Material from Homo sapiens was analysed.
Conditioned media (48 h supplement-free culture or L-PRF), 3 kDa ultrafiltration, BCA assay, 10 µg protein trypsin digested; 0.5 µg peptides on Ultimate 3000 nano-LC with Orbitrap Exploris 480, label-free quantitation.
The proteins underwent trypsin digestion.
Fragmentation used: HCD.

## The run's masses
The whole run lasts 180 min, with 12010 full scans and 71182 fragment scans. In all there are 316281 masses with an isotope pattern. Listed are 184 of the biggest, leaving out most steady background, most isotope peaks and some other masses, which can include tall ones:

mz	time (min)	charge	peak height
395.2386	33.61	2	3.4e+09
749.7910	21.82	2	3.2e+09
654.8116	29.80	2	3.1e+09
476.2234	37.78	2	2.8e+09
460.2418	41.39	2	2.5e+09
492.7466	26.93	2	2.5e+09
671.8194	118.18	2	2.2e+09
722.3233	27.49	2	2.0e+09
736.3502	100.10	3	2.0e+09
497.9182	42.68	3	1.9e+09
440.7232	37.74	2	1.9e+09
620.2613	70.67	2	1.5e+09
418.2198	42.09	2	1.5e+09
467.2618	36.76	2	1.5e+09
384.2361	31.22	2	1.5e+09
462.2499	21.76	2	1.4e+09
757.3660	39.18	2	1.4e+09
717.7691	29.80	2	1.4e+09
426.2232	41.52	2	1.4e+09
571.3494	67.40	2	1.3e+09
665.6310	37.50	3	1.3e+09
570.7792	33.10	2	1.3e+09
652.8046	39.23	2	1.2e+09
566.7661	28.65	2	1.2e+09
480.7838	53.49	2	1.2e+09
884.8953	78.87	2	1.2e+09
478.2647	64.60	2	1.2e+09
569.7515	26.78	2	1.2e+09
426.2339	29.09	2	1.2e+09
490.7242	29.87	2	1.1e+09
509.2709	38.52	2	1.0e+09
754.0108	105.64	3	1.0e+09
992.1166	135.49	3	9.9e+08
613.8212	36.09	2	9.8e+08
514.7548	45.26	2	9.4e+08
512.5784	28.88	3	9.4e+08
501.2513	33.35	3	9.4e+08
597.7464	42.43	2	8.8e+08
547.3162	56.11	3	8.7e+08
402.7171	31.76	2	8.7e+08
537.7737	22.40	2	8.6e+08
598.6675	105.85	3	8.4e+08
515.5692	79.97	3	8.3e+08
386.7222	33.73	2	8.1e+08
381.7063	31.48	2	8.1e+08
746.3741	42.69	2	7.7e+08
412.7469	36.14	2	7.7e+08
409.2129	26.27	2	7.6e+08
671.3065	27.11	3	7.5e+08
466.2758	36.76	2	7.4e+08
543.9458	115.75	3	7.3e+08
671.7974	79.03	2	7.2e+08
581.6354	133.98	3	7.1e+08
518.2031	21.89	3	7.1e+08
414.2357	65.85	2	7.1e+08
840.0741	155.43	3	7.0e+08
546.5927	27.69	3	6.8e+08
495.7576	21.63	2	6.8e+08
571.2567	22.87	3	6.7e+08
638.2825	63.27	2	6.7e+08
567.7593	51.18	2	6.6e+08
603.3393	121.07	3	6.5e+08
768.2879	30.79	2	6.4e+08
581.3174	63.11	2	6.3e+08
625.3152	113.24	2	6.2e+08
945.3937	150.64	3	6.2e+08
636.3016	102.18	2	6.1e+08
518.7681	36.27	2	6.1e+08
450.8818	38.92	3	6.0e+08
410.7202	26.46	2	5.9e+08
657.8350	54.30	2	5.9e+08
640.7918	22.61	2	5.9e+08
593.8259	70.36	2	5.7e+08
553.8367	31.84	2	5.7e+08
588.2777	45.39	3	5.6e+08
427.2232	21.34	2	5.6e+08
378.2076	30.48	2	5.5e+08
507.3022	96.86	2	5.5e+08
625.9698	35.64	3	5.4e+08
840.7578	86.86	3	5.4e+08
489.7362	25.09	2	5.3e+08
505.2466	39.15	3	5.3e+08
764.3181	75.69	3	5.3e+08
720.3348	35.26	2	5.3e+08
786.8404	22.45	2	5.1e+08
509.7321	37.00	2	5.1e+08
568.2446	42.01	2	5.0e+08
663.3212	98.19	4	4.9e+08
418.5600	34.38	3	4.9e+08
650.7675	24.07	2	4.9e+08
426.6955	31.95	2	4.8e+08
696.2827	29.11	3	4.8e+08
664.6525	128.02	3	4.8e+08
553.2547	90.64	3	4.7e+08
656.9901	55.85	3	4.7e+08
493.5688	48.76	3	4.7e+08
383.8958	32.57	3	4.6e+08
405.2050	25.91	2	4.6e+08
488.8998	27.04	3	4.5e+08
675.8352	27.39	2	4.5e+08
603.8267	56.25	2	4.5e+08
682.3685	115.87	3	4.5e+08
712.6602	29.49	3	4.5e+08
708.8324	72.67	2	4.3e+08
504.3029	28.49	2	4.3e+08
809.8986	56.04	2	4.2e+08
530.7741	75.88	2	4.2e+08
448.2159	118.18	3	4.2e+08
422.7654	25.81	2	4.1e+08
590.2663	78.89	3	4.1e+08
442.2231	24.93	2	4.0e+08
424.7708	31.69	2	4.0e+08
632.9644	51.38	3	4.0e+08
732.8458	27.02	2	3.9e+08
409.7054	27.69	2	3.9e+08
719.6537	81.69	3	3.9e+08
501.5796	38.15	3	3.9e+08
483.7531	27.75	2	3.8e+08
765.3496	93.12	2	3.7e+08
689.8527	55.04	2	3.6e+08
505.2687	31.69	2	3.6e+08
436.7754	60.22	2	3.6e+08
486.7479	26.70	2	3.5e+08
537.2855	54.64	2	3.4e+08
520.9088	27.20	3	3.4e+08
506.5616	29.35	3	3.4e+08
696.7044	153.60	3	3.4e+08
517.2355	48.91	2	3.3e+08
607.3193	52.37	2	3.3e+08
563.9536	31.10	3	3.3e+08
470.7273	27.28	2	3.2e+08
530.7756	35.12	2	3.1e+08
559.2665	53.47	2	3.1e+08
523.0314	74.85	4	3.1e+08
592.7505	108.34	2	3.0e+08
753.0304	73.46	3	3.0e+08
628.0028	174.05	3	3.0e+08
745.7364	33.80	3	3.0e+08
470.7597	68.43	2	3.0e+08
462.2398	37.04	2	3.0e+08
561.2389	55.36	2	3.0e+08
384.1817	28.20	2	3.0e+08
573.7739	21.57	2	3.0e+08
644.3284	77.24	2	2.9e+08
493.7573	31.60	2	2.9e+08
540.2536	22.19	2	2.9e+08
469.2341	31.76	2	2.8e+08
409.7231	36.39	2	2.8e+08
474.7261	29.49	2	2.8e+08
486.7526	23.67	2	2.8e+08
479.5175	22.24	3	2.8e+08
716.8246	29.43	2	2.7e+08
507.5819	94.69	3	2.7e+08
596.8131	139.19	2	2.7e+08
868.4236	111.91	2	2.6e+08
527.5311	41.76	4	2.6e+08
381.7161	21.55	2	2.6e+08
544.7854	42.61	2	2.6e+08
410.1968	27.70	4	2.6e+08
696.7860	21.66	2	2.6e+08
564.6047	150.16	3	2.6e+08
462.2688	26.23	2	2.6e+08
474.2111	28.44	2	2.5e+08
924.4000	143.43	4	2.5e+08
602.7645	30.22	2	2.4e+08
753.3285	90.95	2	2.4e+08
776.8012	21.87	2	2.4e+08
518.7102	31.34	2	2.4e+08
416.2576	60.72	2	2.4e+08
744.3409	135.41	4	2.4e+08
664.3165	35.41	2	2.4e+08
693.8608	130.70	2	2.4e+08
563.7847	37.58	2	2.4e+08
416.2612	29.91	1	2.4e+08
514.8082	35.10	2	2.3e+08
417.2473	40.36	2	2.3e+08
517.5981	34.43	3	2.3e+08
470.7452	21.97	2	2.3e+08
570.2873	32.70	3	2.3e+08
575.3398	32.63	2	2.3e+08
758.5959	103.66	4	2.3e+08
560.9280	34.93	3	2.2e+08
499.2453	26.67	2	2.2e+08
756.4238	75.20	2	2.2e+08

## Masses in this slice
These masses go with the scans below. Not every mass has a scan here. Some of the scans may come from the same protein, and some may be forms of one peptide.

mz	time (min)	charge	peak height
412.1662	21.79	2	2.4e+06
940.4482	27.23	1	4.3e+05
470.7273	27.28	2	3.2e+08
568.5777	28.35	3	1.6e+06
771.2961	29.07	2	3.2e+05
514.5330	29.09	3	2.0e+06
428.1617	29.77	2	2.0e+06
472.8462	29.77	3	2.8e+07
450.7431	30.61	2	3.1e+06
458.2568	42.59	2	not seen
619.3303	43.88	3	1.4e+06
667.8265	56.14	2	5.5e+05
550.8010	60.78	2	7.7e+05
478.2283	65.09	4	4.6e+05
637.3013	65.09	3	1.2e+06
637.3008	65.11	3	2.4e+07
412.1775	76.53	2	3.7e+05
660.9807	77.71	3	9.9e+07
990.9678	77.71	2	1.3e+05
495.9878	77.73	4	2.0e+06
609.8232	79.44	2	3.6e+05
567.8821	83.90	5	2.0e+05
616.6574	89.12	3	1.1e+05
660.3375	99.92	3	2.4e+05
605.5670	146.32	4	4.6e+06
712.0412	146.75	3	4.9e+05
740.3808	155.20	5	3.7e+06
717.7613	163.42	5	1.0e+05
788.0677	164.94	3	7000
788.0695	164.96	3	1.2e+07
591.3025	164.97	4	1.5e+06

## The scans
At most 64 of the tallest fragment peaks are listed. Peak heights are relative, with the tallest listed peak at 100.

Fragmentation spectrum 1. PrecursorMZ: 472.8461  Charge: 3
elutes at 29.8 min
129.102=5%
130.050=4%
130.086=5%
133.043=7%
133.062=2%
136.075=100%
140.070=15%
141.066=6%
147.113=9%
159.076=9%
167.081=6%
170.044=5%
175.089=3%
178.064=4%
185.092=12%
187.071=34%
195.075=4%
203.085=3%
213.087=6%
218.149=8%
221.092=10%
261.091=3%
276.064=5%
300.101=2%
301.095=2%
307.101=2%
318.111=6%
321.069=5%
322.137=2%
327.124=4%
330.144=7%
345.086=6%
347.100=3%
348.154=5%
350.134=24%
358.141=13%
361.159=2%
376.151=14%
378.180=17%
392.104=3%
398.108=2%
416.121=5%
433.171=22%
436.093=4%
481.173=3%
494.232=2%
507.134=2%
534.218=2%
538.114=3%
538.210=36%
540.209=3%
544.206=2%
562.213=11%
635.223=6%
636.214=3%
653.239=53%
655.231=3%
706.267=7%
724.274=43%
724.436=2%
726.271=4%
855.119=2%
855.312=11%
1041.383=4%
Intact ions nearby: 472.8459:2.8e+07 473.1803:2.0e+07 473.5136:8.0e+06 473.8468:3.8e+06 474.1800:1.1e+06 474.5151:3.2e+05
Assignment: (pyro)-ETYGEMADC(cam)C(cam)AK
Match confidence: likely
Lower-ranked matches: none
Source protein: Albumin (ALB, P02768), if the peptide is right
Interpreted peaks: y1 +K 147.113 | y2 +A 218.149 | y3 +C(cam) 378.180 | y4 +C(cam) 538.210 | y5 +D 653.239 | y5++ 327.124 | y6 +A 724.274 | y7 +M 855.312 | y9 +GE 1041.383 | b2 +(pyro)-ET 213.087 | b3 +Y 376.151 | b4 +G 433.171 | b5 +E 562.213 | y1-H2O 129.102 | y1-NH3 130.086 | y5-H2O 635.223 | y5-NH3 636.214 | y6-H2O 706.267 | b2-H2O 195.075 | b3-H2O 358.141 | b5-H2O 544.206 | a2 185.092 | a3 348.154 | a5 534.218 | int. GE-CO 159.076 | int. MA-CO 175.089 | int. GE 187.071 | int. MA 203.085 | int. YG 221.092 | int. EM 261.091 | int. DC(cam) 276.064 | int. GEM-H2O 300.101 | int. GEM 318.111 | int. C(cam)C(cam) 321.069 | int. TYG 322.137 | int. ADC(cam) 347.100 | int. YGE 350.134 | int. C(cam)C(cam)A 392.104 | int. DC(cam)C(cam) 436.093 | int. YGEM 481.173 | int. ADC(cam)C(cam) 507.134 | imm C(cam) 133.043 | imm Y 136.075

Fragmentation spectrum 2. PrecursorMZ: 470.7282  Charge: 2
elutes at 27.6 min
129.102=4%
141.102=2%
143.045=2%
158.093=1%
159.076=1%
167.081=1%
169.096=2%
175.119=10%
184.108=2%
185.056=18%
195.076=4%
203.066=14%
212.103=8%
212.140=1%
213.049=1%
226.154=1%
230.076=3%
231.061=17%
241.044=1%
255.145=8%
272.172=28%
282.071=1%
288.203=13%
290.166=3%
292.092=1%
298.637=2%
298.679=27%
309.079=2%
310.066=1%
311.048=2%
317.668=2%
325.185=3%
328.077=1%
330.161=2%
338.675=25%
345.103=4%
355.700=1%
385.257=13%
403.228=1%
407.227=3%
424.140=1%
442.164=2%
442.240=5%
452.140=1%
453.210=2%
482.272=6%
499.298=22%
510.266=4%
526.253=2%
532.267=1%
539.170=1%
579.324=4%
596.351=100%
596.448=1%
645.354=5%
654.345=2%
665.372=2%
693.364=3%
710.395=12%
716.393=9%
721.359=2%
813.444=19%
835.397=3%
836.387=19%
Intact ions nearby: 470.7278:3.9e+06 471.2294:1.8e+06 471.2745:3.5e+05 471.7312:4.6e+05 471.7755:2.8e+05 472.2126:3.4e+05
Assignment: DDNPNLPR
Match confidence: near certain
Lower-ranked matches: none
Source protein: Albumin (ALB, P02768)
Interpreted peaks: y1 +R 175.119 | y2 +P 272.172 | y3 +L 385.257 | y4 +N 499.298 | y5 +P 596.351 | y5++ 298.679 | y6 +N 710.395 | y6++ 355.700 | b2 +DD 231.061 | b3 +N 345.103 | y1-NH3 158.093 | y2-NH3 255.145 | y4-NH3 482.272 | y5-NH3 579.324 | y5-NH3++ 290.166 | y6-NH3 693.364 | b2-H2O 213.049 | b3-NH3 328.077 | b5-NH3 539.170 | a2 203.066 | int. NP-CO 184.108 | int. NP 212.103 | int. DN 230.076 | int. PNL 325.185

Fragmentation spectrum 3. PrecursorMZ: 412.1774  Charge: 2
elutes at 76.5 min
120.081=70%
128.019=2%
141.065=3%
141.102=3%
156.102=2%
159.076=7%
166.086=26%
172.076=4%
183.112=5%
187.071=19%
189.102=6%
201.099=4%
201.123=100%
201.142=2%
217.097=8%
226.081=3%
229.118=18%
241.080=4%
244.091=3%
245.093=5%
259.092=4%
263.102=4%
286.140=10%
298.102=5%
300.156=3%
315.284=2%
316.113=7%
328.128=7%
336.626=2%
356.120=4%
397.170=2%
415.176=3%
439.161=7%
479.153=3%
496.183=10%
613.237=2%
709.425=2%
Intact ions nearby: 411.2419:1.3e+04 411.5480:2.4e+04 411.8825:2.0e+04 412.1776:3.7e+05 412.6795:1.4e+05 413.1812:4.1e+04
Assignment: DLGEENF
Match confidence: very likely
Lower-ranked matches: none
Source protein: Albumin (ALB, P02768)
Interpreted peaks: y1 +F 166.086 | b2 +DL 229.118 | b3 +G 286.140 | b4 +E 415.176 | y2-NH3 263.102 | b4-H2O 397.170 | a2 201.123 | int. GE-CO 159.076 | int. GE 187.071 | int. EN-H2O 226.081 | int. EE-H2O 241.080 | int. EN 244.091 | int. EE 259.092 | int. GEE-H2O 298.102 | int. LGE 300.156 | int. GEE 316.113 | imm F 120.081

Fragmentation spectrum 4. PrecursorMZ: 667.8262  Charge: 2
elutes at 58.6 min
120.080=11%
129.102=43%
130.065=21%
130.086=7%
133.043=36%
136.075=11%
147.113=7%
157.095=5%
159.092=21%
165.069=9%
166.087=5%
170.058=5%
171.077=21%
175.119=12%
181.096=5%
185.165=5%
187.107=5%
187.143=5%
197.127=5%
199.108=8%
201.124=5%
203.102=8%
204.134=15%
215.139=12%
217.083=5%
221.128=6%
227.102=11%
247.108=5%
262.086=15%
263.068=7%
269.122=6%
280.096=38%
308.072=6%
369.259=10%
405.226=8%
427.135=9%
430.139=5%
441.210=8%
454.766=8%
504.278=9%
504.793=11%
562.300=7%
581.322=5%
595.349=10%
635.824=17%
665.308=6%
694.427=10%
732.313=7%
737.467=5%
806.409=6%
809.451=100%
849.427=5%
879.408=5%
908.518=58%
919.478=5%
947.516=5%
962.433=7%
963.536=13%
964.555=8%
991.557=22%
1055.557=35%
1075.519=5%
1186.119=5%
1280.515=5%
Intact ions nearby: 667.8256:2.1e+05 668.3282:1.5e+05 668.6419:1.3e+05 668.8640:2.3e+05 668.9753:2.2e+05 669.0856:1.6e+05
Assignment: LVRPEVDVM(ox)C(cam)T
Match confidence: near certain
Lower-ranked matches: none
Source protein: Albumin (ALB, P02768)
Interpreted peaks: y2 +C(cam)T 280.096 | y3 +M(ox) 427.135 | b3 +LVR 369.259 | b5 +PE 595.349 | b6 +V 694.427 | b7 +D 809.451 | b7++ 405.226 | b8 +V 908.518 | b8++ 454.766 | b9 +M(ox) 1055.557 | y2-H2O 262.086 | b9-CH4SO 991.557 | a2 185.165 | precursor-CH4SO++ 635.824 | imm C(cam) 133.043

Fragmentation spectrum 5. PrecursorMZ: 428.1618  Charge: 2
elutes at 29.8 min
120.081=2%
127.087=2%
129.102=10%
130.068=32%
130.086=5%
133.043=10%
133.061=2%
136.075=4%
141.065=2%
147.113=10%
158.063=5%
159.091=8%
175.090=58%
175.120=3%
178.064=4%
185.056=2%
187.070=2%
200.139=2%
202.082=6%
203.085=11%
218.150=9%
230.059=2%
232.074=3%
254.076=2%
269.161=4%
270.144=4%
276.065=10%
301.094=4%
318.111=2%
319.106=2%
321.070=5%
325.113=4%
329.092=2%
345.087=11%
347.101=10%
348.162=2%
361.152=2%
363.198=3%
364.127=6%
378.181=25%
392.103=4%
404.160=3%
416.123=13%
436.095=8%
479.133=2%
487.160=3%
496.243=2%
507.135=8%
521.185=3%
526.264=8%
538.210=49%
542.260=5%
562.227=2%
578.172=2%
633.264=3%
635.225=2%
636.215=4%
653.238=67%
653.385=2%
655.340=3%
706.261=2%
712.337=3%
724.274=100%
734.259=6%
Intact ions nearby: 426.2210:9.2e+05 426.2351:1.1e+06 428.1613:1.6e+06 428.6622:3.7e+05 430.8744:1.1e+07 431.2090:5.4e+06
Assignment: MADC(cam)C(cam)AK
Match confidence: near certain
Lower-ranked matches: none
Source protein: Albumin (ALB, P02768)
Interpreted peaks: y1 +K 147.113 | y2 +A 218.150 | y3 +C(cam) 378.181 | y4 +C(cam) 538.210 | y5 +D 653.238 | y6 +A 724.274 | b2 +MA 203.085 | b3 +D 318.111 | y1-H2O 129.102 | y1-NH3 130.086 | y2-H2O 200.139 | y3-NH3 361.152 | y4-NH3 521.185 | y5-H2O 635.225 | y5-NH3 636.215 | y6-H2O 706.261 | a2 175.090 | int. AD 187.070 | int. C(cam)A 232.074 | int. DC(cam) 276.065 | int. C(cam)C(cam) 321.070 | int. ADC(cam) 347.101 | int. C(cam)C(cam)A 392.103 | int. DC(cam)C(cam) 436.095 | int. ADC(cam)C(cam) 507.135 | imm C(cam) 133.043

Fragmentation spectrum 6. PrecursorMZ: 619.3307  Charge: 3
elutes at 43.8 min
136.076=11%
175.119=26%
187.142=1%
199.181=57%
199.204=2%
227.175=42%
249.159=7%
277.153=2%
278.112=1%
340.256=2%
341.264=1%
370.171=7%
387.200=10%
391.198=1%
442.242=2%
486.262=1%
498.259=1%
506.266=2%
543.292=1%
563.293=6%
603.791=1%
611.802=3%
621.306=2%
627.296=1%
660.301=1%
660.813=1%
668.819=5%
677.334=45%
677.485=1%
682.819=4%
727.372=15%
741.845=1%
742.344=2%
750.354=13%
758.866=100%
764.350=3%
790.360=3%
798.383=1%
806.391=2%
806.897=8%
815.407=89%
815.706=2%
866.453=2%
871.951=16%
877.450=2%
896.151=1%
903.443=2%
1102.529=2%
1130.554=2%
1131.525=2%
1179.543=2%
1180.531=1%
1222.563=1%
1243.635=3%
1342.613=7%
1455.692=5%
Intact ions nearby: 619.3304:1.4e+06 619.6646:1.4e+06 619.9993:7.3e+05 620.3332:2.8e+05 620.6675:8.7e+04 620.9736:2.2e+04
Assignment: LLIYSASYRYT(-h2o)GVPDR
Match confidence: long shot
Lower-ranked matches: LLIYS(-h2o)ASYRYTGVPDR (long shot); LLIYSAS(-h2o)YRYTGVPDR (long shot)
Positional isomers that this scan does not fully resolve.
Interpreted peaks (top candidate): y1 +R 175.119 | y3 +PD 387.200 | y4 +V 486.262 | y5 +G 543.292 | y12++ 677.334 | y13++ +Y 758.866 | y14++ +I 815.407 | y15++ +L 871.951 | b2 +LL 227.175 | b3 +I 340.256 | y3-NH3 370.171 | y12-NH3++ 668.819 | y13-NH3++ 750.354 | y14-H2O++ 806.391 | y14-NH3++ 806.897 | a2 199.181 | int. IY-CO 249.159 | int. IY 277.153 | imm Y 136.076

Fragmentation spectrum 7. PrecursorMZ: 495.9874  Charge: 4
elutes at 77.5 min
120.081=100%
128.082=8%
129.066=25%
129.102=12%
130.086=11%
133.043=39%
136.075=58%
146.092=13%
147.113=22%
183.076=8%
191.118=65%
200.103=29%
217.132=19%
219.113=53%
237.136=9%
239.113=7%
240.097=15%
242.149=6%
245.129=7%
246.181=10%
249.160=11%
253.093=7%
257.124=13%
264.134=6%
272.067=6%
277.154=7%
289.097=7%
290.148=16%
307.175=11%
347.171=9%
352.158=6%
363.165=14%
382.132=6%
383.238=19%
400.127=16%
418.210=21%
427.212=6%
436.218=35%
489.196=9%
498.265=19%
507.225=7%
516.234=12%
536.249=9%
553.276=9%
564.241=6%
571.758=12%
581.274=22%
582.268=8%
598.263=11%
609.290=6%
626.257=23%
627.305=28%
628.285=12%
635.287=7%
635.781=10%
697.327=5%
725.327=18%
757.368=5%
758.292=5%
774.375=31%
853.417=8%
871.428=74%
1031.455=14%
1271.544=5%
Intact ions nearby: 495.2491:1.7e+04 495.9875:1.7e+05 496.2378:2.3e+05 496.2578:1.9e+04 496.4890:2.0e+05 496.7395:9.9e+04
Assignment: AFAQYLQQC(cam)PFEDHVK
Match confidence: near certain
Lower-ranked matches: none
Source protein: Albumin (ALB, P02768)
Interpreted peaks: y1 +K 147.113 | y2 +V 246.181 | y3 +H 383.238 | y4 +D 498.265 | y5 +E 627.305 | y6 +F 774.375 | y7 +P 871.428 | y7++ 436.218 | y8 +C(cam) 1031.455 | y8++ 516.234 | b2 +AF 219.113 | b3 +A 290.148 | b4 +Q 418.210 | b5 +Y 581.274 | y1-H2O 129.102 | y1-NH3 130.086 | y5-H2O 609.290 | y7-H2O 853.417 | y7-H2O++ 427.212 | y8-H2O++ 507.225 | y10-H2O++ 635.287 | y10-NH3++ 635.781 | b5-NH3 564.241 | a2 191.118 | a5 553.276 | int. AQ 200.103 | int. PF-CO 217.132 | int. HV 237.136 | int. LQ 242.149 | int. PF 245.129 | int. YL-CO 249.160 | int. DH 253.093 | int. QQ 257.124 | int. YL 277.154 | int. QC(cam) 289.097 | int. FAQ 347.171 | int. DHV 352.158 | int. AQY 363.165 | int. EDH 382.132 | int. PFED 489.196 | int. PFEDH 626.257 | int. PFEDHV 725.327 | imm F 120.081 | imm C(cam) 133.043 | imm Y 136.075

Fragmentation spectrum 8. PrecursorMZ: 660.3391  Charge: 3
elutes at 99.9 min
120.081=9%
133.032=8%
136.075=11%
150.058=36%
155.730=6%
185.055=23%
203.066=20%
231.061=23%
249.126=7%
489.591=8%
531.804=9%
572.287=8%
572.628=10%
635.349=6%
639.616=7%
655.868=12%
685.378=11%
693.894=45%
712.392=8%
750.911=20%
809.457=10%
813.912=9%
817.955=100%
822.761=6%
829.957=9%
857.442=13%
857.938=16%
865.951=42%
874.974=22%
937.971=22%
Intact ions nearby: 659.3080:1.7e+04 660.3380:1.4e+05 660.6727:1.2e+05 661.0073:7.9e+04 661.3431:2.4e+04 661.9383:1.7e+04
Relative to scan 2, the neutral mass is about 1038.55 Da heavier. Shared peaks include scan 2's b2. Shifted by that mass, divided by the ion's charge: scan 2's y5++ to 817.955 (y14++ here), y6++ to 874.974 (y15++ here).
Assignment: DDNPNLPRLVRPEVDVM
Match confidence: very likely
Lower-ranked matches: none
Source protein: Albumin (ALB, P02768)
Interpreted peaks: y1 +M 150.058 | y2 +V 249.126 | y11++ 655.868 | y14++ +PNL 817.955 | y15++ +N 874.974 | b2 +DD 231.061 | b15++ 865.951 | y14-NH3++ 809.457 | b12-H2O++ 685.378 | b15-NH3++ 857.442 | a2 203.066 | b15-NH3++ isotope 857.938

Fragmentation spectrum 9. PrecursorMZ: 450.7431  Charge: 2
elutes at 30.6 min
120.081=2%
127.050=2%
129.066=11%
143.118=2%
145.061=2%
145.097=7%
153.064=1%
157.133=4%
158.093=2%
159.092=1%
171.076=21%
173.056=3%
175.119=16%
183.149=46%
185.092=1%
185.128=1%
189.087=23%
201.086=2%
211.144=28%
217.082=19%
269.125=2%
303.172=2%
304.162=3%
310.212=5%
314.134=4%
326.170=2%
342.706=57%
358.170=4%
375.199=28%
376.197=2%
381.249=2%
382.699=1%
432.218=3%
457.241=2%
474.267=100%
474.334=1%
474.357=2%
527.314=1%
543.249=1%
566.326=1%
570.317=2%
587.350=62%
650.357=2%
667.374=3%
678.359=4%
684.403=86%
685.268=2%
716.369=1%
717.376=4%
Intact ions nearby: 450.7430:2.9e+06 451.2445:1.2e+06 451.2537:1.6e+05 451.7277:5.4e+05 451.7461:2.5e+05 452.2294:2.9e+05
Assignment: TDPLVAER
Match confidence: near certain
Lower-ranked matches: none
Source protein: Platelet glycoprotein Ib beta chain (GP1BB, P13224)
Interpreted peaks: y1 +R 175.119 | y2 +E 304.162 | y3 +A 375.199 | y4 +V 474.267 | y5 +L 587.350 | y6 +P 684.403 | y6++ 342.706 | b2 +TD 217.082 | b3 +P 314.134 | y1-NH3 158.093 | y3-NH3 358.170 | y4-NH3 457.241 | y6-NH3 667.374 | a2 189.087 | int. PL-CO 183.149 | int. AE 201.086 | int. PL 211.144 | int. PLV 310.212 | int. DPL 326.170 | int. PLVA 381.249

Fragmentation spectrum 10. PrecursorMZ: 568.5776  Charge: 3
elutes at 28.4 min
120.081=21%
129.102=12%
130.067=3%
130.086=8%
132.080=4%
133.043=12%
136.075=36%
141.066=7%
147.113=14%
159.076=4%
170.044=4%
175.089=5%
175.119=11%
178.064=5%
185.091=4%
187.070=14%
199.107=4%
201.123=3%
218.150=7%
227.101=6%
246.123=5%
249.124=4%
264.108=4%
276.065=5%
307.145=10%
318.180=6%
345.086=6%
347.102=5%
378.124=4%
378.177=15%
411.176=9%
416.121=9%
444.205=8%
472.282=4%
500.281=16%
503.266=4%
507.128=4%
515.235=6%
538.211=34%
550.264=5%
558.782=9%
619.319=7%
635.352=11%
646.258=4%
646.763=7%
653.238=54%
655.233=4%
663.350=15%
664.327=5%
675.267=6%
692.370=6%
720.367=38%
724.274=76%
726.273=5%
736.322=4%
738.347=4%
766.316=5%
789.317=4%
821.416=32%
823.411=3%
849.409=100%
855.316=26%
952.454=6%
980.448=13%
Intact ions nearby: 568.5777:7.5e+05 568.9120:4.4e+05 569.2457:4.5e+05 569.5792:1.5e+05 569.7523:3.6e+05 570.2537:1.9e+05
Relative to scan 5, the neutral mass is about 848.40 Da heavier. Shared peaks include that scan's y1, y2, y3, y4, y5 and y6.
Assignment: LRETYGEMADC(cam)C(cam)AK
Match confidence: near certain
Lower-ranked matches: none
Source protein: Albumin (ALB, P02768)
Interpreted peaks: y1 +K 147.113 | y2 +A 218.150 | y3 +C(cam) 378.177 | y4 +C(cam) 538.211 | y5 +D 653.238 | y6 +A 724.274 | y7 +M 855.316 | b4 500.281 | b5 +Y 663.350 | b6 +G 720.367 | b7 +E 849.409 | b8 +M 980.448 | y1-H2O 129.102 | y1-NH3 130.086 | y2-NH3 201.123 | a5 635.352 | a6 692.370 | a7 821.416 | a8 952.454 | int. GE-CO 159.076 | int. GE 187.070 | int. DC(cam) 276.065 | int. ADC(cam) 347.102 | int. RETY 550.264 | imm C(cam) 133.043 | imm Y 136.075

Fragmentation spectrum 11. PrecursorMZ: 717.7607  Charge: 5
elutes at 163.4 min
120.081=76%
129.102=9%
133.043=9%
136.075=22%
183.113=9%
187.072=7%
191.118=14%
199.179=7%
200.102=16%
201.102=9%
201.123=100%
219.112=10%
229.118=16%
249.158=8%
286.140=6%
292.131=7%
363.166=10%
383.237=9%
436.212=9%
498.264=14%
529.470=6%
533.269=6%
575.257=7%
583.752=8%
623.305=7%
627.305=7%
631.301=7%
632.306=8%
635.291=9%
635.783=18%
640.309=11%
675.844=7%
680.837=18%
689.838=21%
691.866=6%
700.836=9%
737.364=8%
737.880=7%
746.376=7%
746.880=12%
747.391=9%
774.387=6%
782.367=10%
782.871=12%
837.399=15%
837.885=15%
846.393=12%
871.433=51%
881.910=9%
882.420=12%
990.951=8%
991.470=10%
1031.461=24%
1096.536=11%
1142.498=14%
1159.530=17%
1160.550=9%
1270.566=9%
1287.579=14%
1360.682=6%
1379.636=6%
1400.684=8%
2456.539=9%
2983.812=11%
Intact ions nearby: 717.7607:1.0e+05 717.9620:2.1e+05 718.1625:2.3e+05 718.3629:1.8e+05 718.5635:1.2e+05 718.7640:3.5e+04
Compared with scan 7, the neutral mass is about 1603.85 Da heavier. Recurring here: that scan's y3, y4, y5, y6, y7, y7++ and y8.
Assignment: DLGEENFK(hex)ALVLIAFAQYLQQC(cam)PFEDHVK
Match confidence: likely
Lower-ranked matches: none
Source protein: Albumin (ALB, P02768), if the peptide is right
Interpreted peaks: y3 +HVK 383.237 | y4 +D 498.264 | y5 +E 627.305 | y6 +F 774.387 | y7 +P 871.433 | y7++ 436.212 | y8 +C(cam) 1031.461 | y9 +Q 1159.530 | y10 +Q 1287.579 | y11 +L 1400.684 | y11++ 700.836 | y12++ +Y 782.367 | y13++ +Q 846.393 | y14++ +A 881.910 | y16++ +AF 990.951 | b2 +DL 229.118 | b3 +G 286.140 | b10++ 640.309 | b11++ +V 689.838 | b12++ +L 746.376 | y1-H2O 129.102 | y9-NH3 1142.498 | y10-NH3 1270.566 | y10-H2O++ 635.291 | y10-NH3++ 635.783 | y13-H2O++ 837.399 | y13-NH3++ 837.885 | b9-NH3++ 575.257 | b10-H2O++ 631.301 | b11-H2O 1360.682 | b11-H2O++ 680.837 | b12-H2O++ 737.364 | b12-NH3++ 737.880 | a2 201.123 | int. GE 187.072 | int. AF-CO 191.118 | int. AQ 200.102 | int. AF 219.112 | int. QY 292.131 | int. AQY 363.166 | int. QYLQ 533.269 | int. NFK(hex)A 623.305 | imm F 120.081 | imm C(cam) 133.043 | imm Y 136.075 | b12++ isotope 746.880 | y12++ isotope 782.871 | y14++ isotope 882.420

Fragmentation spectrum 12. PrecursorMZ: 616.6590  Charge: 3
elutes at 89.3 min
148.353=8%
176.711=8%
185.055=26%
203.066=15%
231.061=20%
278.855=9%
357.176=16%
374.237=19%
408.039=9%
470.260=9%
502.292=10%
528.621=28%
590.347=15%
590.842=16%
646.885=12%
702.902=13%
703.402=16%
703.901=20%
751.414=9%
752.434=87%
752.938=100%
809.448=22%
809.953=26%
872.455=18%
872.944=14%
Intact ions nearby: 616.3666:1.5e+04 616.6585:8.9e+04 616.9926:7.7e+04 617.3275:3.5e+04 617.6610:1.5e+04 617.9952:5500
Relative to scan 8, this peptide measures about 131.04 Da lighter. The peaks in common include that scan's b2. Moved by the same mass, divided by the ion's charge: scan 8's y11++ to 590.347 (y10++ here), y14++ to 752.434 (y13++ here), y15++ to 809.448 (y14++ here).
Assignment: DDNPNLPRLVRPEVDV
Match confidence: very likely
Lower-ranked matches: none
Source protein: Albumin (ALB, P02768)
Interpreted peaks: y10++ 590.347 | y11++ +L 646.885 | y12++ +N 703.901 | y13++ +P 752.434 | y14++ +N 809.448 | b2 +DD 231.061 | a2 203.066 | y13++ isotope 752.938 | y14++ isotope 809.953

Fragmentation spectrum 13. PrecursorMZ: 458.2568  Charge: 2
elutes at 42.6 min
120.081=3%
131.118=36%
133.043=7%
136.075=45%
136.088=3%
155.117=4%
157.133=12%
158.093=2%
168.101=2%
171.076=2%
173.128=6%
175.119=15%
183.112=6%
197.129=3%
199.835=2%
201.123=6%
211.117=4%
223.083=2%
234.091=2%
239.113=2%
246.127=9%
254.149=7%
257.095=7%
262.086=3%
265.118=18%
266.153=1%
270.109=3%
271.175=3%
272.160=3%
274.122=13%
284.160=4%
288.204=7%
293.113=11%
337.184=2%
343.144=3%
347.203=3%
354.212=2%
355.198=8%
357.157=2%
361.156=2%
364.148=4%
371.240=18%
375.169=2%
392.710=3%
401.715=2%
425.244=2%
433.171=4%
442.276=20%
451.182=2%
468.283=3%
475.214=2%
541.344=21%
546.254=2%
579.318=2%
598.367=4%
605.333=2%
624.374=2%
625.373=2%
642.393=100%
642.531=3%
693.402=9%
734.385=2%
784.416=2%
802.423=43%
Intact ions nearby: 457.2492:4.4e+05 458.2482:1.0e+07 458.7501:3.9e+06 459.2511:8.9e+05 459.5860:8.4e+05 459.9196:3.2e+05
Assignment: LC(cam)TVAT(-h2o)LR
Match confidence: very likely
Lower-ranked matches: none
Source protein: Albumin (ALB, P02768)
Interpreted peaks: y1 +R 175.119 | y2 +L 288.204 | y3 +T(-h2o) 371.240 | y4 +A 442.276 | y5 +V 541.344 | y5++ 271.175 | y6 +T 642.393 | y7 +C(cam) 802.423 | y7++ 401.715 | b2 +LC(cam) 274.122 | b3 +T 375.169 | y1-NH3 158.093 | y3-NH3 354.212 | y6-NH3 625.373 | y7-H2O 784.416 | y7-H2O++ 392.710 | b3-H2O 357.157 | a2 246.127 | int. TV-CO 173.128 | int. TV-H2O 183.112 | int. T(-h2o)L 197.129 | int. TV 201.123 | int. C(cam)T-CO 234.091 | int. VAT(-h2o) 254.149 | int. C(cam)T 262.086 | int. TVA 272.160 | int. C(cam)TV-H2O 343.144 | int. TVAT(-h2o) 355.198 | int. C(cam)TV 361.156 | imm C(cam) 133.043

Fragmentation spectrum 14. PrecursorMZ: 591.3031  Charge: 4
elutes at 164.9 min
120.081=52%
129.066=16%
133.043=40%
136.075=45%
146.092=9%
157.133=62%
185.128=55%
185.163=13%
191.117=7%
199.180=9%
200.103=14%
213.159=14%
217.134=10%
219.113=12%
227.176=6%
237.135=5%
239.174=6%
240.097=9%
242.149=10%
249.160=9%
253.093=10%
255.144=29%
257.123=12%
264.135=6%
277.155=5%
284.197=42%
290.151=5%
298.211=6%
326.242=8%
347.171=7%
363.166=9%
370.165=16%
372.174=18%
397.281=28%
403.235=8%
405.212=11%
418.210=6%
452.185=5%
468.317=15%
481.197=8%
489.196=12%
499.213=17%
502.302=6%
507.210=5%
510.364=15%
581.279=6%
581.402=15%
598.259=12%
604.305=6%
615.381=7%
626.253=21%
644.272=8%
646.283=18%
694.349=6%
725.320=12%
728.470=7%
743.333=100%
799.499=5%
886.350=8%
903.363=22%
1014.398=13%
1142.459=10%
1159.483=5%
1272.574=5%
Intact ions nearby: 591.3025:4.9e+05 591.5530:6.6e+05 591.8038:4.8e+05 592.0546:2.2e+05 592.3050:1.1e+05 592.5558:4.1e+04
Assignment: ALVLIAFAQYLQQC(cam)PFEDHV
Match confidence: near certain
Lower-ranked matches: none
Source protein: Albumin (ALB, P02768)
Interpreted peaks: y2 +HV 255.144 | y4 +ED 499.213 | y5 +F 646.283 | y6 +P 743.333 | y6++ 372.174 | y7 +C(cam) 903.363 | y7++ 452.185 | y9 +QQ 1159.483 | y10 +L 1272.574 | b2 +AL 185.128 | b3 +V 284.197 | b4 +L 397.281 | b5 +I 510.364 | b6 +A 581.402 | b7 +F 728.470 | b8 +A 799.499 | y2-H2O 237.135 | y4-H2O 481.197 | y6-H2O 725.320 | y6-H2O++ 363.166 | y8-NH3 1014.398 | y8-H2O++ 507.210 | y9-NH3 1142.459 | a2 157.133 | int. LV-CO 185.163 | int. AF-CO 191.117 | int. LI-CO 199.180 | int. AQ 200.103 | int. LV 213.159 | int. AF 219.113 | int. LI 227.176 | int. LQ 242.149 | int. YL-CO 249.160 | int. DH 253.093 | int. QQ 257.123 | int. YL 277.155 | int. AFA 290.151 | int. LIA 298.211 | int. LVL 326.242 | int. FAQ 347.171 | int. IAFA 403.235 | int. QYL 405.212 | int. AFAQ 418.210 | int. PFED 489.196 | int. PFEDH 626.253 | imm F 120.081 | imm C(cam) 133.043 | imm Y 136.075

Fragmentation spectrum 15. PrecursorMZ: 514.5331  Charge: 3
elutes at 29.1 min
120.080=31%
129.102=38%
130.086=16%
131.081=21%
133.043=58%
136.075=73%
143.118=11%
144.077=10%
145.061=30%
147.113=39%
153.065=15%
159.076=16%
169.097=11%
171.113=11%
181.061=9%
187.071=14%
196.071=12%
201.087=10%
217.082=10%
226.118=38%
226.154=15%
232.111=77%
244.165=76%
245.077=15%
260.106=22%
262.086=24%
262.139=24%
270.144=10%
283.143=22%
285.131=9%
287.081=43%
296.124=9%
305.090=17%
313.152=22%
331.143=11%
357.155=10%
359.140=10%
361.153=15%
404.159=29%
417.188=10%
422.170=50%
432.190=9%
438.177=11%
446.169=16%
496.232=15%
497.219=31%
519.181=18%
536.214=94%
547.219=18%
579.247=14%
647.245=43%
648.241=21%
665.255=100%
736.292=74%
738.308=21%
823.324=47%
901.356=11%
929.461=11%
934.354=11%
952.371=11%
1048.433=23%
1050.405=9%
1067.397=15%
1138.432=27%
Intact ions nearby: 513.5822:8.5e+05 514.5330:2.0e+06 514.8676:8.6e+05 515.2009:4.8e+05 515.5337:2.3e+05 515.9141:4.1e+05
Assignment: (carb)-TC(cam)VADESAENC(cam)DK
Match confidence: very likely
Lower-ranked matches: none
Source protein: Albumin (ALB, P02768)
Interpreted peaks: y1 +K 147.113 | y2 +D 262.139 | y3 +C(cam) 422.170 | y4 +N 536.214 | y5 +E 665.255 | y6 +A 736.292 | y7 +S 823.324 | y8 +E 952.371 | y9 +D 1067.397 | y10 +A 1138.432 | b1 +(carb)-T 145.061 | b2 +C(cam) 305.090 | b3 +V 404.159 | y1-H2O 129.102 | y1-NH3 130.086 | y4-NH3 519.181 | y5-H2O 647.245 | y8-H2O 934.354 | b2-H2O 287.081 | int. SA-CO 131.081 | int. VA-CO 143.118 | int. SA 159.076 | int. VA 171.113 | int. AD 187.071 | int. AE 201.087 | int. ES 217.082 | int. C(cam)V-CO 232.111 | int. DE 245.077 | int. C(cam)V 260.106 | int. C(cam)VA 331.143 | int. C(cam)VAD 446.169 | imm C(cam) 133.043

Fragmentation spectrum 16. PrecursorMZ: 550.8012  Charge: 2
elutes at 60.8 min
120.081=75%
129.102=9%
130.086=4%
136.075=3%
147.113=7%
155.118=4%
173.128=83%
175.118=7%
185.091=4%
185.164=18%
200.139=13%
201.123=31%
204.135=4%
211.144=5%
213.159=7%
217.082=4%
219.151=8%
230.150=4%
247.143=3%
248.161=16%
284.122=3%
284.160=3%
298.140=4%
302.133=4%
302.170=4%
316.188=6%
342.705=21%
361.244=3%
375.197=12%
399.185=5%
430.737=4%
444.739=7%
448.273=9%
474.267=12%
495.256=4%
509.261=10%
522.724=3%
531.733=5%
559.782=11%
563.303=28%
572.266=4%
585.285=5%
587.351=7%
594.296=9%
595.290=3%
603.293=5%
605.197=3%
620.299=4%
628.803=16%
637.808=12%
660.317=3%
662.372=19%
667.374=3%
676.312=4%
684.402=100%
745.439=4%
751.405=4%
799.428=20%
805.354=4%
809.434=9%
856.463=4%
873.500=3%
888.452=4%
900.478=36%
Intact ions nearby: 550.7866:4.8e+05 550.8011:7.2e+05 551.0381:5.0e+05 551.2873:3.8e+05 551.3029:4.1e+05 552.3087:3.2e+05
Compared with scan 9, this peptide measures about 200.12 Da heavier. The peaks in common include scan 9's y1, y3, y4, y5, y6 and y6++.
Assignment: SLTDPLVAER
Match confidence: near certain
Lower-ranked matches: none
Source protein: Platelet glycoprotein Ib beta chain (GP1BB, P13224)
Interpreted peaks: y1 +R 175.118 | y3 +AE 375.197 | y4 +V 474.267 | y5 +L 587.351 | y6 +P 684.402 | y6++ 342.705 | y7 +D 799.428 | y8 +T 900.478 | b2 +SL 201.123 | b3 +T 302.170 | y6-NH3 667.374 | b3-H2O 284.160 | b4-H2O 399.185 | a2 173.128 | int. LV-CO 185.164 | int. PL 211.144 | int. LV 213.159 | int. TD 217.082

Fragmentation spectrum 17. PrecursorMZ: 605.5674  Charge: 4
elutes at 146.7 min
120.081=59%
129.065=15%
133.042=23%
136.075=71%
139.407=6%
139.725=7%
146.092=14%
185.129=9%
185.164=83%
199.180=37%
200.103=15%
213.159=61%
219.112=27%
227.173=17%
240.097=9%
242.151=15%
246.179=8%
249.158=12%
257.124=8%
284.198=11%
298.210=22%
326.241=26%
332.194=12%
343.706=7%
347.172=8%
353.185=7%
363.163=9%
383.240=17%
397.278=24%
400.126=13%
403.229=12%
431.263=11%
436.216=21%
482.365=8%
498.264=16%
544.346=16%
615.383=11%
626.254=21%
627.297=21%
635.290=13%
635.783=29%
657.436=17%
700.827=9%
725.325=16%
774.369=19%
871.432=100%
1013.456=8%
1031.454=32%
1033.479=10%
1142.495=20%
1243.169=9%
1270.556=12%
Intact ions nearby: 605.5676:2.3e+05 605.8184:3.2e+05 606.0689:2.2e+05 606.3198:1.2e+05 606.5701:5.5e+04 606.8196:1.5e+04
Against scan 7, the neutral mass is about 438.32 Da heavier. The peaks in common include scan 7's y2, y3, y4, y5, y6, y7, y7++ and y8. Moved by the same mass: scan 7's b2 to 657.436 (b6 here).
Assignment: LVLIAFAQYLQQC(cam)PFEDHVK
Match confidence: near certain
Lower-ranked matches: none
Source protein: Albumin (ALB, P02768)
Interpreted peaks: y2 +VK 246.179 | y3 +H 383.240 | y4 +D 498.264 | y5 +E 627.297 | y6 +F 774.369 | y7 +P 871.432 | y7++ 436.216 | y8 +C(cam) 1031.454 | y11++ +LQQ 700.827 | b2 +LV 213.159 | b3 +L 326.241 | b6 +IAF 657.436 | y8-H2O 1013.456 | y9-NH3 1142.495 | y10-NH3 1270.556 | y10-H2O++ 635.290 | y10-NH3++ 635.783 | a2 185.164 | int. IA 185.129 | int. LI-CO 199.180 | int. AQ 200.103 | int. AF 219.112 | int. LI 227.173 | int. LQ 242.151 | int. QQ 257.124 | int. LIA 298.210 | int. IAF 332.194 | int. AQY 363.163 | int. VLIA 397.278 | int. IAFA 403.229 | int. PFEDH 626.254 | int. PFEDHV 725.325 | imm F 120.081 | imm C(cam) 133.042 | imm Y 136.075

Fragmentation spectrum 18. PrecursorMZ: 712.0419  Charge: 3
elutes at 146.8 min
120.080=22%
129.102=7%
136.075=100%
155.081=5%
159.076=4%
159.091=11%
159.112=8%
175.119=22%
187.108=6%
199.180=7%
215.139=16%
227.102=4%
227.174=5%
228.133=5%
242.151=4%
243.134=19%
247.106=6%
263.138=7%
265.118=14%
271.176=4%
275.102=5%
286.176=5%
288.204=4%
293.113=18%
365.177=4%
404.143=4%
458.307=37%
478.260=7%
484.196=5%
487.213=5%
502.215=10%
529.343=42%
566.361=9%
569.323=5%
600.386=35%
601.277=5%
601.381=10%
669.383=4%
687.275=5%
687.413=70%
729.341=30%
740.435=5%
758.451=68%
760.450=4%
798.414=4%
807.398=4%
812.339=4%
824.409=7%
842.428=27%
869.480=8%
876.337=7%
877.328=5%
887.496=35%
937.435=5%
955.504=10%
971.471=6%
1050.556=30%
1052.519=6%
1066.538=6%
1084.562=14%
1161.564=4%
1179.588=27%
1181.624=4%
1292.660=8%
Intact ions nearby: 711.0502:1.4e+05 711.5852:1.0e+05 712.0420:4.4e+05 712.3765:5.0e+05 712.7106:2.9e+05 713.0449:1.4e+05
Assignment: LEGSDVQLLEYEASAAGLIR
Match confidence: near certain
Lower-ranked matches: none
Source protein: Dipeptidyl peptidase 3 (DPP3, Q9NY33)
Interpreted peaks: y1 +R 175.119 | y2 +I 288.204 | y4 +GL 458.307 | y5 +A 529.343 | y6 +A 600.386 | y7 +S 687.413 | y8 +A 758.451 | y9 +E 887.496 | y10 +Y 1050.556 | y11 +E 1179.588 | y12 +L 1292.660 | b2 +LE 243.134 | b5 +GSD 502.215 | b6 +V 601.277 | b7 +Q 729.341 | b8 +L 842.428 | b9 +L 955.504 | b10 +E 1084.562 | y2-NH3 271.176 | y8-H2O 740.435 | y9-H2O 869.480 | b5-H2O 484.196 | b8-H2O 824.409 | b10-H2O 1066.538 | a2 215.139 | int. AS 159.076 | int. LL-CO 199.180 | int. LL 227.174 | int. VQ 228.133 | int. QL 242.151 | int. EY-CO 265.118 | int. EY-H2O 275.102 | int. EY 293.113 | imm Y 136.075

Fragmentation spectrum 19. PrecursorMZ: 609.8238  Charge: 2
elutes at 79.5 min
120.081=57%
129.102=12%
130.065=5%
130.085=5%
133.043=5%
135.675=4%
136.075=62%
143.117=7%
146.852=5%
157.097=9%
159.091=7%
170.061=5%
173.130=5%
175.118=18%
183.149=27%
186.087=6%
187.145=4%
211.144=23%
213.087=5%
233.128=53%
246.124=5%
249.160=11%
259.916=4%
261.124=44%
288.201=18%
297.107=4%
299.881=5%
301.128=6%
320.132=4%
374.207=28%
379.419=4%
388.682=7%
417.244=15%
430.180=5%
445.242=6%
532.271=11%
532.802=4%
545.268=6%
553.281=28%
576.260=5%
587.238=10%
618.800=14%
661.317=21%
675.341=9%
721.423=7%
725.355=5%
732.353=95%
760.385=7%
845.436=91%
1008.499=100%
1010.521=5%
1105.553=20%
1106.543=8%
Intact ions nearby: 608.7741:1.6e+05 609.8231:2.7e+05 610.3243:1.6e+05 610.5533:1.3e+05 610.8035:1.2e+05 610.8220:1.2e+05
Assignment: LPYLAEDELR
Match confidence: near certain
Lower-ranked matches: none
Source protein: Platelet glycoprotein Ib beta chain (GP1BB, P13224)
Interpreted peaks: y1 +R 175.118 | y2 +L 288.201 | y3 +E 417.244 | y4 +D 532.271 | y5 +E 661.317 | y6 +A 732.353 | y7 +L 845.436 | y8 +Y 1008.499 | y9 +P 1105.553 | y9++ 553.281 | b2 +LP 211.144 | b3 +Y 374.207 | a2 183.149 | int. PY-CO 233.128 | int. PY 261.124 | int. PYLA 445.242 | imm Y 136.075

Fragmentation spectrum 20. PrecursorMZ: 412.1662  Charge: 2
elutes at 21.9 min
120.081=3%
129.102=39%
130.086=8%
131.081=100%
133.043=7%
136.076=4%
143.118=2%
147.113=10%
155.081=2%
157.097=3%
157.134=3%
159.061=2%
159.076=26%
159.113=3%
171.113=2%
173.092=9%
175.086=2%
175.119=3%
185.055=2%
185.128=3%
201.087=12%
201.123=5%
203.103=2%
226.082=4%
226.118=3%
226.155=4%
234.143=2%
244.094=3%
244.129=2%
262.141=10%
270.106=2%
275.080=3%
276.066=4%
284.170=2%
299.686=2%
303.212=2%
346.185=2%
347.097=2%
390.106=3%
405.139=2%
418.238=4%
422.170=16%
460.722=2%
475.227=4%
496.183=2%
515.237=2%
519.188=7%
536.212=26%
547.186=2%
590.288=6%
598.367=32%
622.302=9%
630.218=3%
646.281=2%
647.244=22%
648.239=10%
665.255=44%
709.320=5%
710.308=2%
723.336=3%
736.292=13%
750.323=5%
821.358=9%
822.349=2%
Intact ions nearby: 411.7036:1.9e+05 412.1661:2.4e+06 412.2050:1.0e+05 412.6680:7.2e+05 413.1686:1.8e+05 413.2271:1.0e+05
Compared with scan 15, this peptide measures about 718.26 Da lighter. Recurring here: scan 15's y1, y2, y3, y4, y5 and y6.
Assignment: SAENC(cam)DK
Match confidence: near certain
Lower-ranked matches: none
Source protein: Albumin (ALB, P02768)
Interpreted peaks: y1 +K 147.113 | y2 +D 262.141 | y3 +C(cam) 422.170 | y4 +N 536.212 | y5 +E 665.255 | y6 +A 736.292 | b2 +SA 159.076 | y1-H2O 129.102 | y1-NH3 130.086 | y2-H2O 244.129 | y3-NH3 405.139 | y4-NH3 519.188 | y5-H2O 647.244 | b3-H2O 270.106 | a2 131.081 | int. AE-CO 173.092 | int. AE 201.087 | int. EN-H2O 226.082 | int. EN 244.094 | int. NC(cam) 275.080 | int. C(cam)D 276.066 | int. NC(cam)D 390.106 | imm C(cam) 133.043

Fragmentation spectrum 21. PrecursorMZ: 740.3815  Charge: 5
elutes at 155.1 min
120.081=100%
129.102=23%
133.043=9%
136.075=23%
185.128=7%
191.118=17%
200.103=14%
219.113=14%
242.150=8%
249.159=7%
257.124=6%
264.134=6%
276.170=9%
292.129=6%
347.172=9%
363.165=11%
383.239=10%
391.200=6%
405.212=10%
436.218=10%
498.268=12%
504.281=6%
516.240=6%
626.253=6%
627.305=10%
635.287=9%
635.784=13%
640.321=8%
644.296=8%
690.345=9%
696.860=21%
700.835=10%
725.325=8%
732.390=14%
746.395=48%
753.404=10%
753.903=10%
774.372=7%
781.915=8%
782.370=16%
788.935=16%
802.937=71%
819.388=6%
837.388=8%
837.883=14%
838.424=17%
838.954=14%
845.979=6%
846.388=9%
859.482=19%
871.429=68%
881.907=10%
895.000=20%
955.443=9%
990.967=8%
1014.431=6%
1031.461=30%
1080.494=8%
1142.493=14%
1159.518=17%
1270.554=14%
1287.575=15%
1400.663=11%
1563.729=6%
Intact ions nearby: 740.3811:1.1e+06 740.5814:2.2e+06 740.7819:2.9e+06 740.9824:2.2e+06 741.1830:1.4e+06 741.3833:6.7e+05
Against scan 17, the neutral mass is about 1278.63 Da heavier. Recurring here: that scan's y3, y4, y5, y6, y7, y7++, y8 and y11++.
Assignment: FKDLGEENFKALVLIAFAQYLQQC(cam)PFEDHVK
Match confidence: near certain
Lower-ranked matches: none
Source protein: Albumin (ALB, P02768)
Interpreted peaks: y3 +HVK 383.239 | y4 +D 498.268 | y5 +E 627.305 | y6 +F 774.372 | y7 +P 871.429 | y7++ 436.218 | y8 +C(cam) 1031.461 | y9 +Q 1159.518 | y10 +Q 1287.575 | y10++ 644.296 | y11 +L 1400.663 | y11++ 700.835 | y12 +Y 1563.729 | y12++ 782.370 | y13++ +Q 846.388 | y14++ +A 881.907 | y15++ +F 955.443 | y16++ +A 990.967 | b2 +FK 276.170 | b3 +D 391.200 | b4 +L 504.281 | b6 +GE 690.345 | b7 +E 819.388 | b9 +NF 1080.494 | b11++ +KA 640.321 | b12++ +L 696.860 | b13++ +V 746.395 | b14++ +L 802.937 | b15++ +I 859.482 | b16++ +A 895.000 | y1-H2O 129.102 | y8-NH3 1014.431 | y9-NH3 1142.493 | y10-NH3 1270.554 | y10-H2O++ 635.287 | y10-NH3++ 635.784 | y13-H2O++ 837.388 | y13-NH3++ 837.883 | int. AL 185.128 | int. AF-CO 191.118 | int. AQ 200.103 | int. AF 219.113 | int. LQ 242.150 | int. QQ 257.124 | int. QY-CO 264.134 | int. QY 292.129 | int. FAQ 347.172 | int. AQY 363.165 | int. QYL 405.212 | int. PFEDH 626.253 | int. PFEDHV 725.325 | imm F 120.081 | imm C(cam) 133.043 | imm Y 136.075

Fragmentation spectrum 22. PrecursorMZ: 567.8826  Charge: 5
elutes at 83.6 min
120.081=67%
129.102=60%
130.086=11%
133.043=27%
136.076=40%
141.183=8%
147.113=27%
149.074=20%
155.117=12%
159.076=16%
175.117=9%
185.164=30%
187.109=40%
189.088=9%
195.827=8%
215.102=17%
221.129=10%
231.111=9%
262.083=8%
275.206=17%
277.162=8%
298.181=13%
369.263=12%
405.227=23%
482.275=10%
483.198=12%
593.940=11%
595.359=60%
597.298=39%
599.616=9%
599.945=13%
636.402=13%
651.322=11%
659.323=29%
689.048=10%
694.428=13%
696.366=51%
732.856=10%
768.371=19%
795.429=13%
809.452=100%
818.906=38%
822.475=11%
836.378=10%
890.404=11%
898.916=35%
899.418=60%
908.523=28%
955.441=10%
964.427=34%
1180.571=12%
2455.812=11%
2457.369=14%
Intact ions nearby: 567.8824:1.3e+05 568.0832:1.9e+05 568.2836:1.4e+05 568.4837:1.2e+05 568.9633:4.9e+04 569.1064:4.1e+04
Against scan 4, the neutral mass is about 1500.74 Da heavier. Recurring here: scan 4's b3, b5, b6, b7, b7++ and b8.
Assignment: LVRPEVDVMC(cam)TAFHDNEE(cam)TFLKK
Match confidence: toss-up
Lower-ranked matches: LVRPEVDVMC(cam)TAFH(cam)DNEETFLKK (long shot); LVRPEVDVMC(cam)TAFHDNE(cam)ETFLKK (long shot)
Positional isomers that this scan does not fully resolve.
Source protein: Albumin (ALB, P02768), if the peptide is right
Interpreted peaks (top candidate): y1 +K 147.113 | y2 +K 275.206 | y5 +TFL 636.402 | y6 +E(cam) 822.475 | y9 +DNE 1180.571 | y10++ +H 659.323 | y11++ +F 732.856 | y12++ +A 768.371 | y13++ +T 818.906 | y14++ +C(cam) 898.916 | y14+++ 599.616 | y15++ +M 964.427 | b3 +LVR 369.263 | b5 +PE 595.359 | b5++ 298.181 | b6 +V 694.428 | b7 +D 809.452 | b7++ 405.227 | b8 +V 908.523 | y1-H2O 129.102 | y1-NH3 130.086 | y14-NH3++ 890.404 | y15-H2O++ 955.441 | a2 185.164 | int. VD-CO 187.109 | int. VD 215.102 | int. C(cam)T 262.083 | imm F 120.081 | imm C(cam) 133.043 | y14+++ isotope 599.945 | y14++ isotope 899.418

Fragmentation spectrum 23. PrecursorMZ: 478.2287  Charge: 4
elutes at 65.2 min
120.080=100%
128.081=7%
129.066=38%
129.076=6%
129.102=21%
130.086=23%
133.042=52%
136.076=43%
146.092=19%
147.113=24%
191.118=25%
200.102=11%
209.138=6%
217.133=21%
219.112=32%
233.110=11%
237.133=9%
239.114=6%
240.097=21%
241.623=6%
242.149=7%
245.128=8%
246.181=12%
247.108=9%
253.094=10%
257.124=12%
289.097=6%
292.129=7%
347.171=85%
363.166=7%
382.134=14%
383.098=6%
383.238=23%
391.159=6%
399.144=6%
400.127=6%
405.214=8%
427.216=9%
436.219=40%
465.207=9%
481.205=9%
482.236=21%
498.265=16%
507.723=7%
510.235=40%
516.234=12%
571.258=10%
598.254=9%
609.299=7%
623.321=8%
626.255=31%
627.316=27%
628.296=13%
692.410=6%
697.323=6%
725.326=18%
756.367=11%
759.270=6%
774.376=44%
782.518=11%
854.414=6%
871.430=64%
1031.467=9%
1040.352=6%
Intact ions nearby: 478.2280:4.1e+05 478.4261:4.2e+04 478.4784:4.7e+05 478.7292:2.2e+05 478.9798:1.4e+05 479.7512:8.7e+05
Against scan 7, this peptide measures about 71.03 Da lighter. Shared peaks include that scan's y2, y3, y4, y6, y7, y7++, y8 and y8++. Moved by the same mass: that scan's b3 to 219.112 (b2 here), b4 to 347.171 (b3 here), b5 to 510.235 (b4 here).
Assignment: FAQYLQQC(cam)PFEDHVK
Match confidence: near certain
Lower-ranked matches: none
Source protein: Albumin (ALB, P02768)
Interpreted peaks: y1 +K 147.113 | y2 +V 246.181 | y3 +H 383.238 | y4 +D 498.265 | y6 +FE 774.376 | y7 +P 871.430 | y7++ 436.219 | y8 +C(cam) 1031.467 | y8++ 516.234 | b2 +FA 219.112 | b3 +Q 347.171 | b4 +Y 510.235 | b5 +L 623.321 | y1-H2O 129.102 | y1-NH3 130.086 | y5-H2O 609.299 | y6-H2O 756.367 | y7-H2O++ 427.216 | y8-NH3++ 507.723 | y9-H2O++ 571.258 | a2 191.118 | a4 482.236 | int. AQ 200.102 | int. HV-CO 209.138 | int. PF-CO 217.133 | int. HV 237.133 | int. LQ 242.149 | int. PF 245.128 | int. DH 253.094 | int. QQ 257.124 | int. QC(cam) 289.097 | int. QY 292.129 | int. AQY 363.166 | int. EDH 382.134 | int. QYL 405.214 | int. EDHV 481.205 | int. PFEDH 626.255 | int. PFEDHV 725.326 | imm F 120.080 | imm C(cam) 133.042 | imm Y 136.076

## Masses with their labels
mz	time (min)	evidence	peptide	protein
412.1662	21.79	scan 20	SAENC(cam)DK	ALB
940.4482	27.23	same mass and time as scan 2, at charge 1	DDNPNLPR	ALB
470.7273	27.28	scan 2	DDNPNLPR	ALB
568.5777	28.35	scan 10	LRETYGEMADC(cam)C(cam)AK	ALB
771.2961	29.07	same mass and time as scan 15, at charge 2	(carb)-TC(cam)VADESAENC(cam)DK	ALB
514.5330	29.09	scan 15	(carb)-TC(cam)VADESAENC(cam)DK	ALB
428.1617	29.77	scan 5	MADC(cam)C(cam)AK	ALB
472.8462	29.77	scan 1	(pyro)-ETYGEMADC(cam)C(cam)AK (uncertain)	ALB, if the peptide is right
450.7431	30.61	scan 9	TDPLVAER	GP1BB
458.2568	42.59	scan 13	LC(cam)TVAT(-h2o)LR	ALB
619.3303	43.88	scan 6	LLIYSASYRYT(-h2o)GVPDR (site uncertain)	-
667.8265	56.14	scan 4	LVRPEVDVM(ox)C(cam)T	ALB
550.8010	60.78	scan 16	SLTDPLVAER	GP1BB
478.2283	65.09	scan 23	FAQYLQQC(cam)PFEDHVK	ALB
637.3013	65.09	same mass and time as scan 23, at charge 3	FAQYLQQC(cam)PFEDHVK	ALB
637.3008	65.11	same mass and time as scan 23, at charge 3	FAQYLQQC(cam)PFEDHVK	ALB
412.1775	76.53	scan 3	DLGEENF	ALB
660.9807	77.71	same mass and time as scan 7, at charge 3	AFAQYLQQC(cam)PFEDHVK	ALB
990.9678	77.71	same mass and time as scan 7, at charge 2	AFAQYLQQC(cam)PFEDHVK	ALB
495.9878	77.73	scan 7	AFAQYLQQC(cam)PFEDHVK	ALB
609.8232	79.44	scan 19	LPYLAEDELR	GP1BB
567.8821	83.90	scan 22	LVRPEVDVMC(cam)TAFHDNEE(cam)TFLKK (uncertain)	ALB, if the peptide is right
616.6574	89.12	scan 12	DDNPNLPRLVRPEVDV	ALB
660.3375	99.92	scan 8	DDNPNLPRLVRPEVDVM	ALB
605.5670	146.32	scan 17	LVLIAFAQYLQQC(cam)PFEDHVK	ALB
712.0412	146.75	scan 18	LEGSDVQLLEYEASAAGLIR	DPP3
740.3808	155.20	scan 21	FKDLGEENFKALVLIAFAQYLQQC(cam)PFEDHVK	ALB
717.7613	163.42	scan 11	DLGEENFK(hex)ALVLIAFAQYLQQC(cam)PFEDHVK (uncertain)	ALB, if the peptide is right
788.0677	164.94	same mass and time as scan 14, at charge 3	ALVLIAFAQYLQQC(cam)PFEDHV	ALB
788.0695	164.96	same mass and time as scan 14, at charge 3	ALVLIAFAQYLQQC(cam)PFEDHV	ALB
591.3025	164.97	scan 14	ALVLIAFAQYLQQC(cam)PFEDHV	ALB

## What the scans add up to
- Scans 2, 3, 4, 5, 7, 8, 10, 12, 13, 14, 15, 17, 20, 21 and 23: 15 peptides of Albumin (ALB, P02768). These scans cover residues 35-65, 76-88, 98-117 and 131-149 of its 609 residues. Scans 1, 11 and 22 may belong here too.
- Scans 9, 16 and 19: 3 peptides of Platelet glycoprotein Ib beta chain (GP1BB, P13224). These scans cover residues 129-138 and 191-200 of its 206 residues.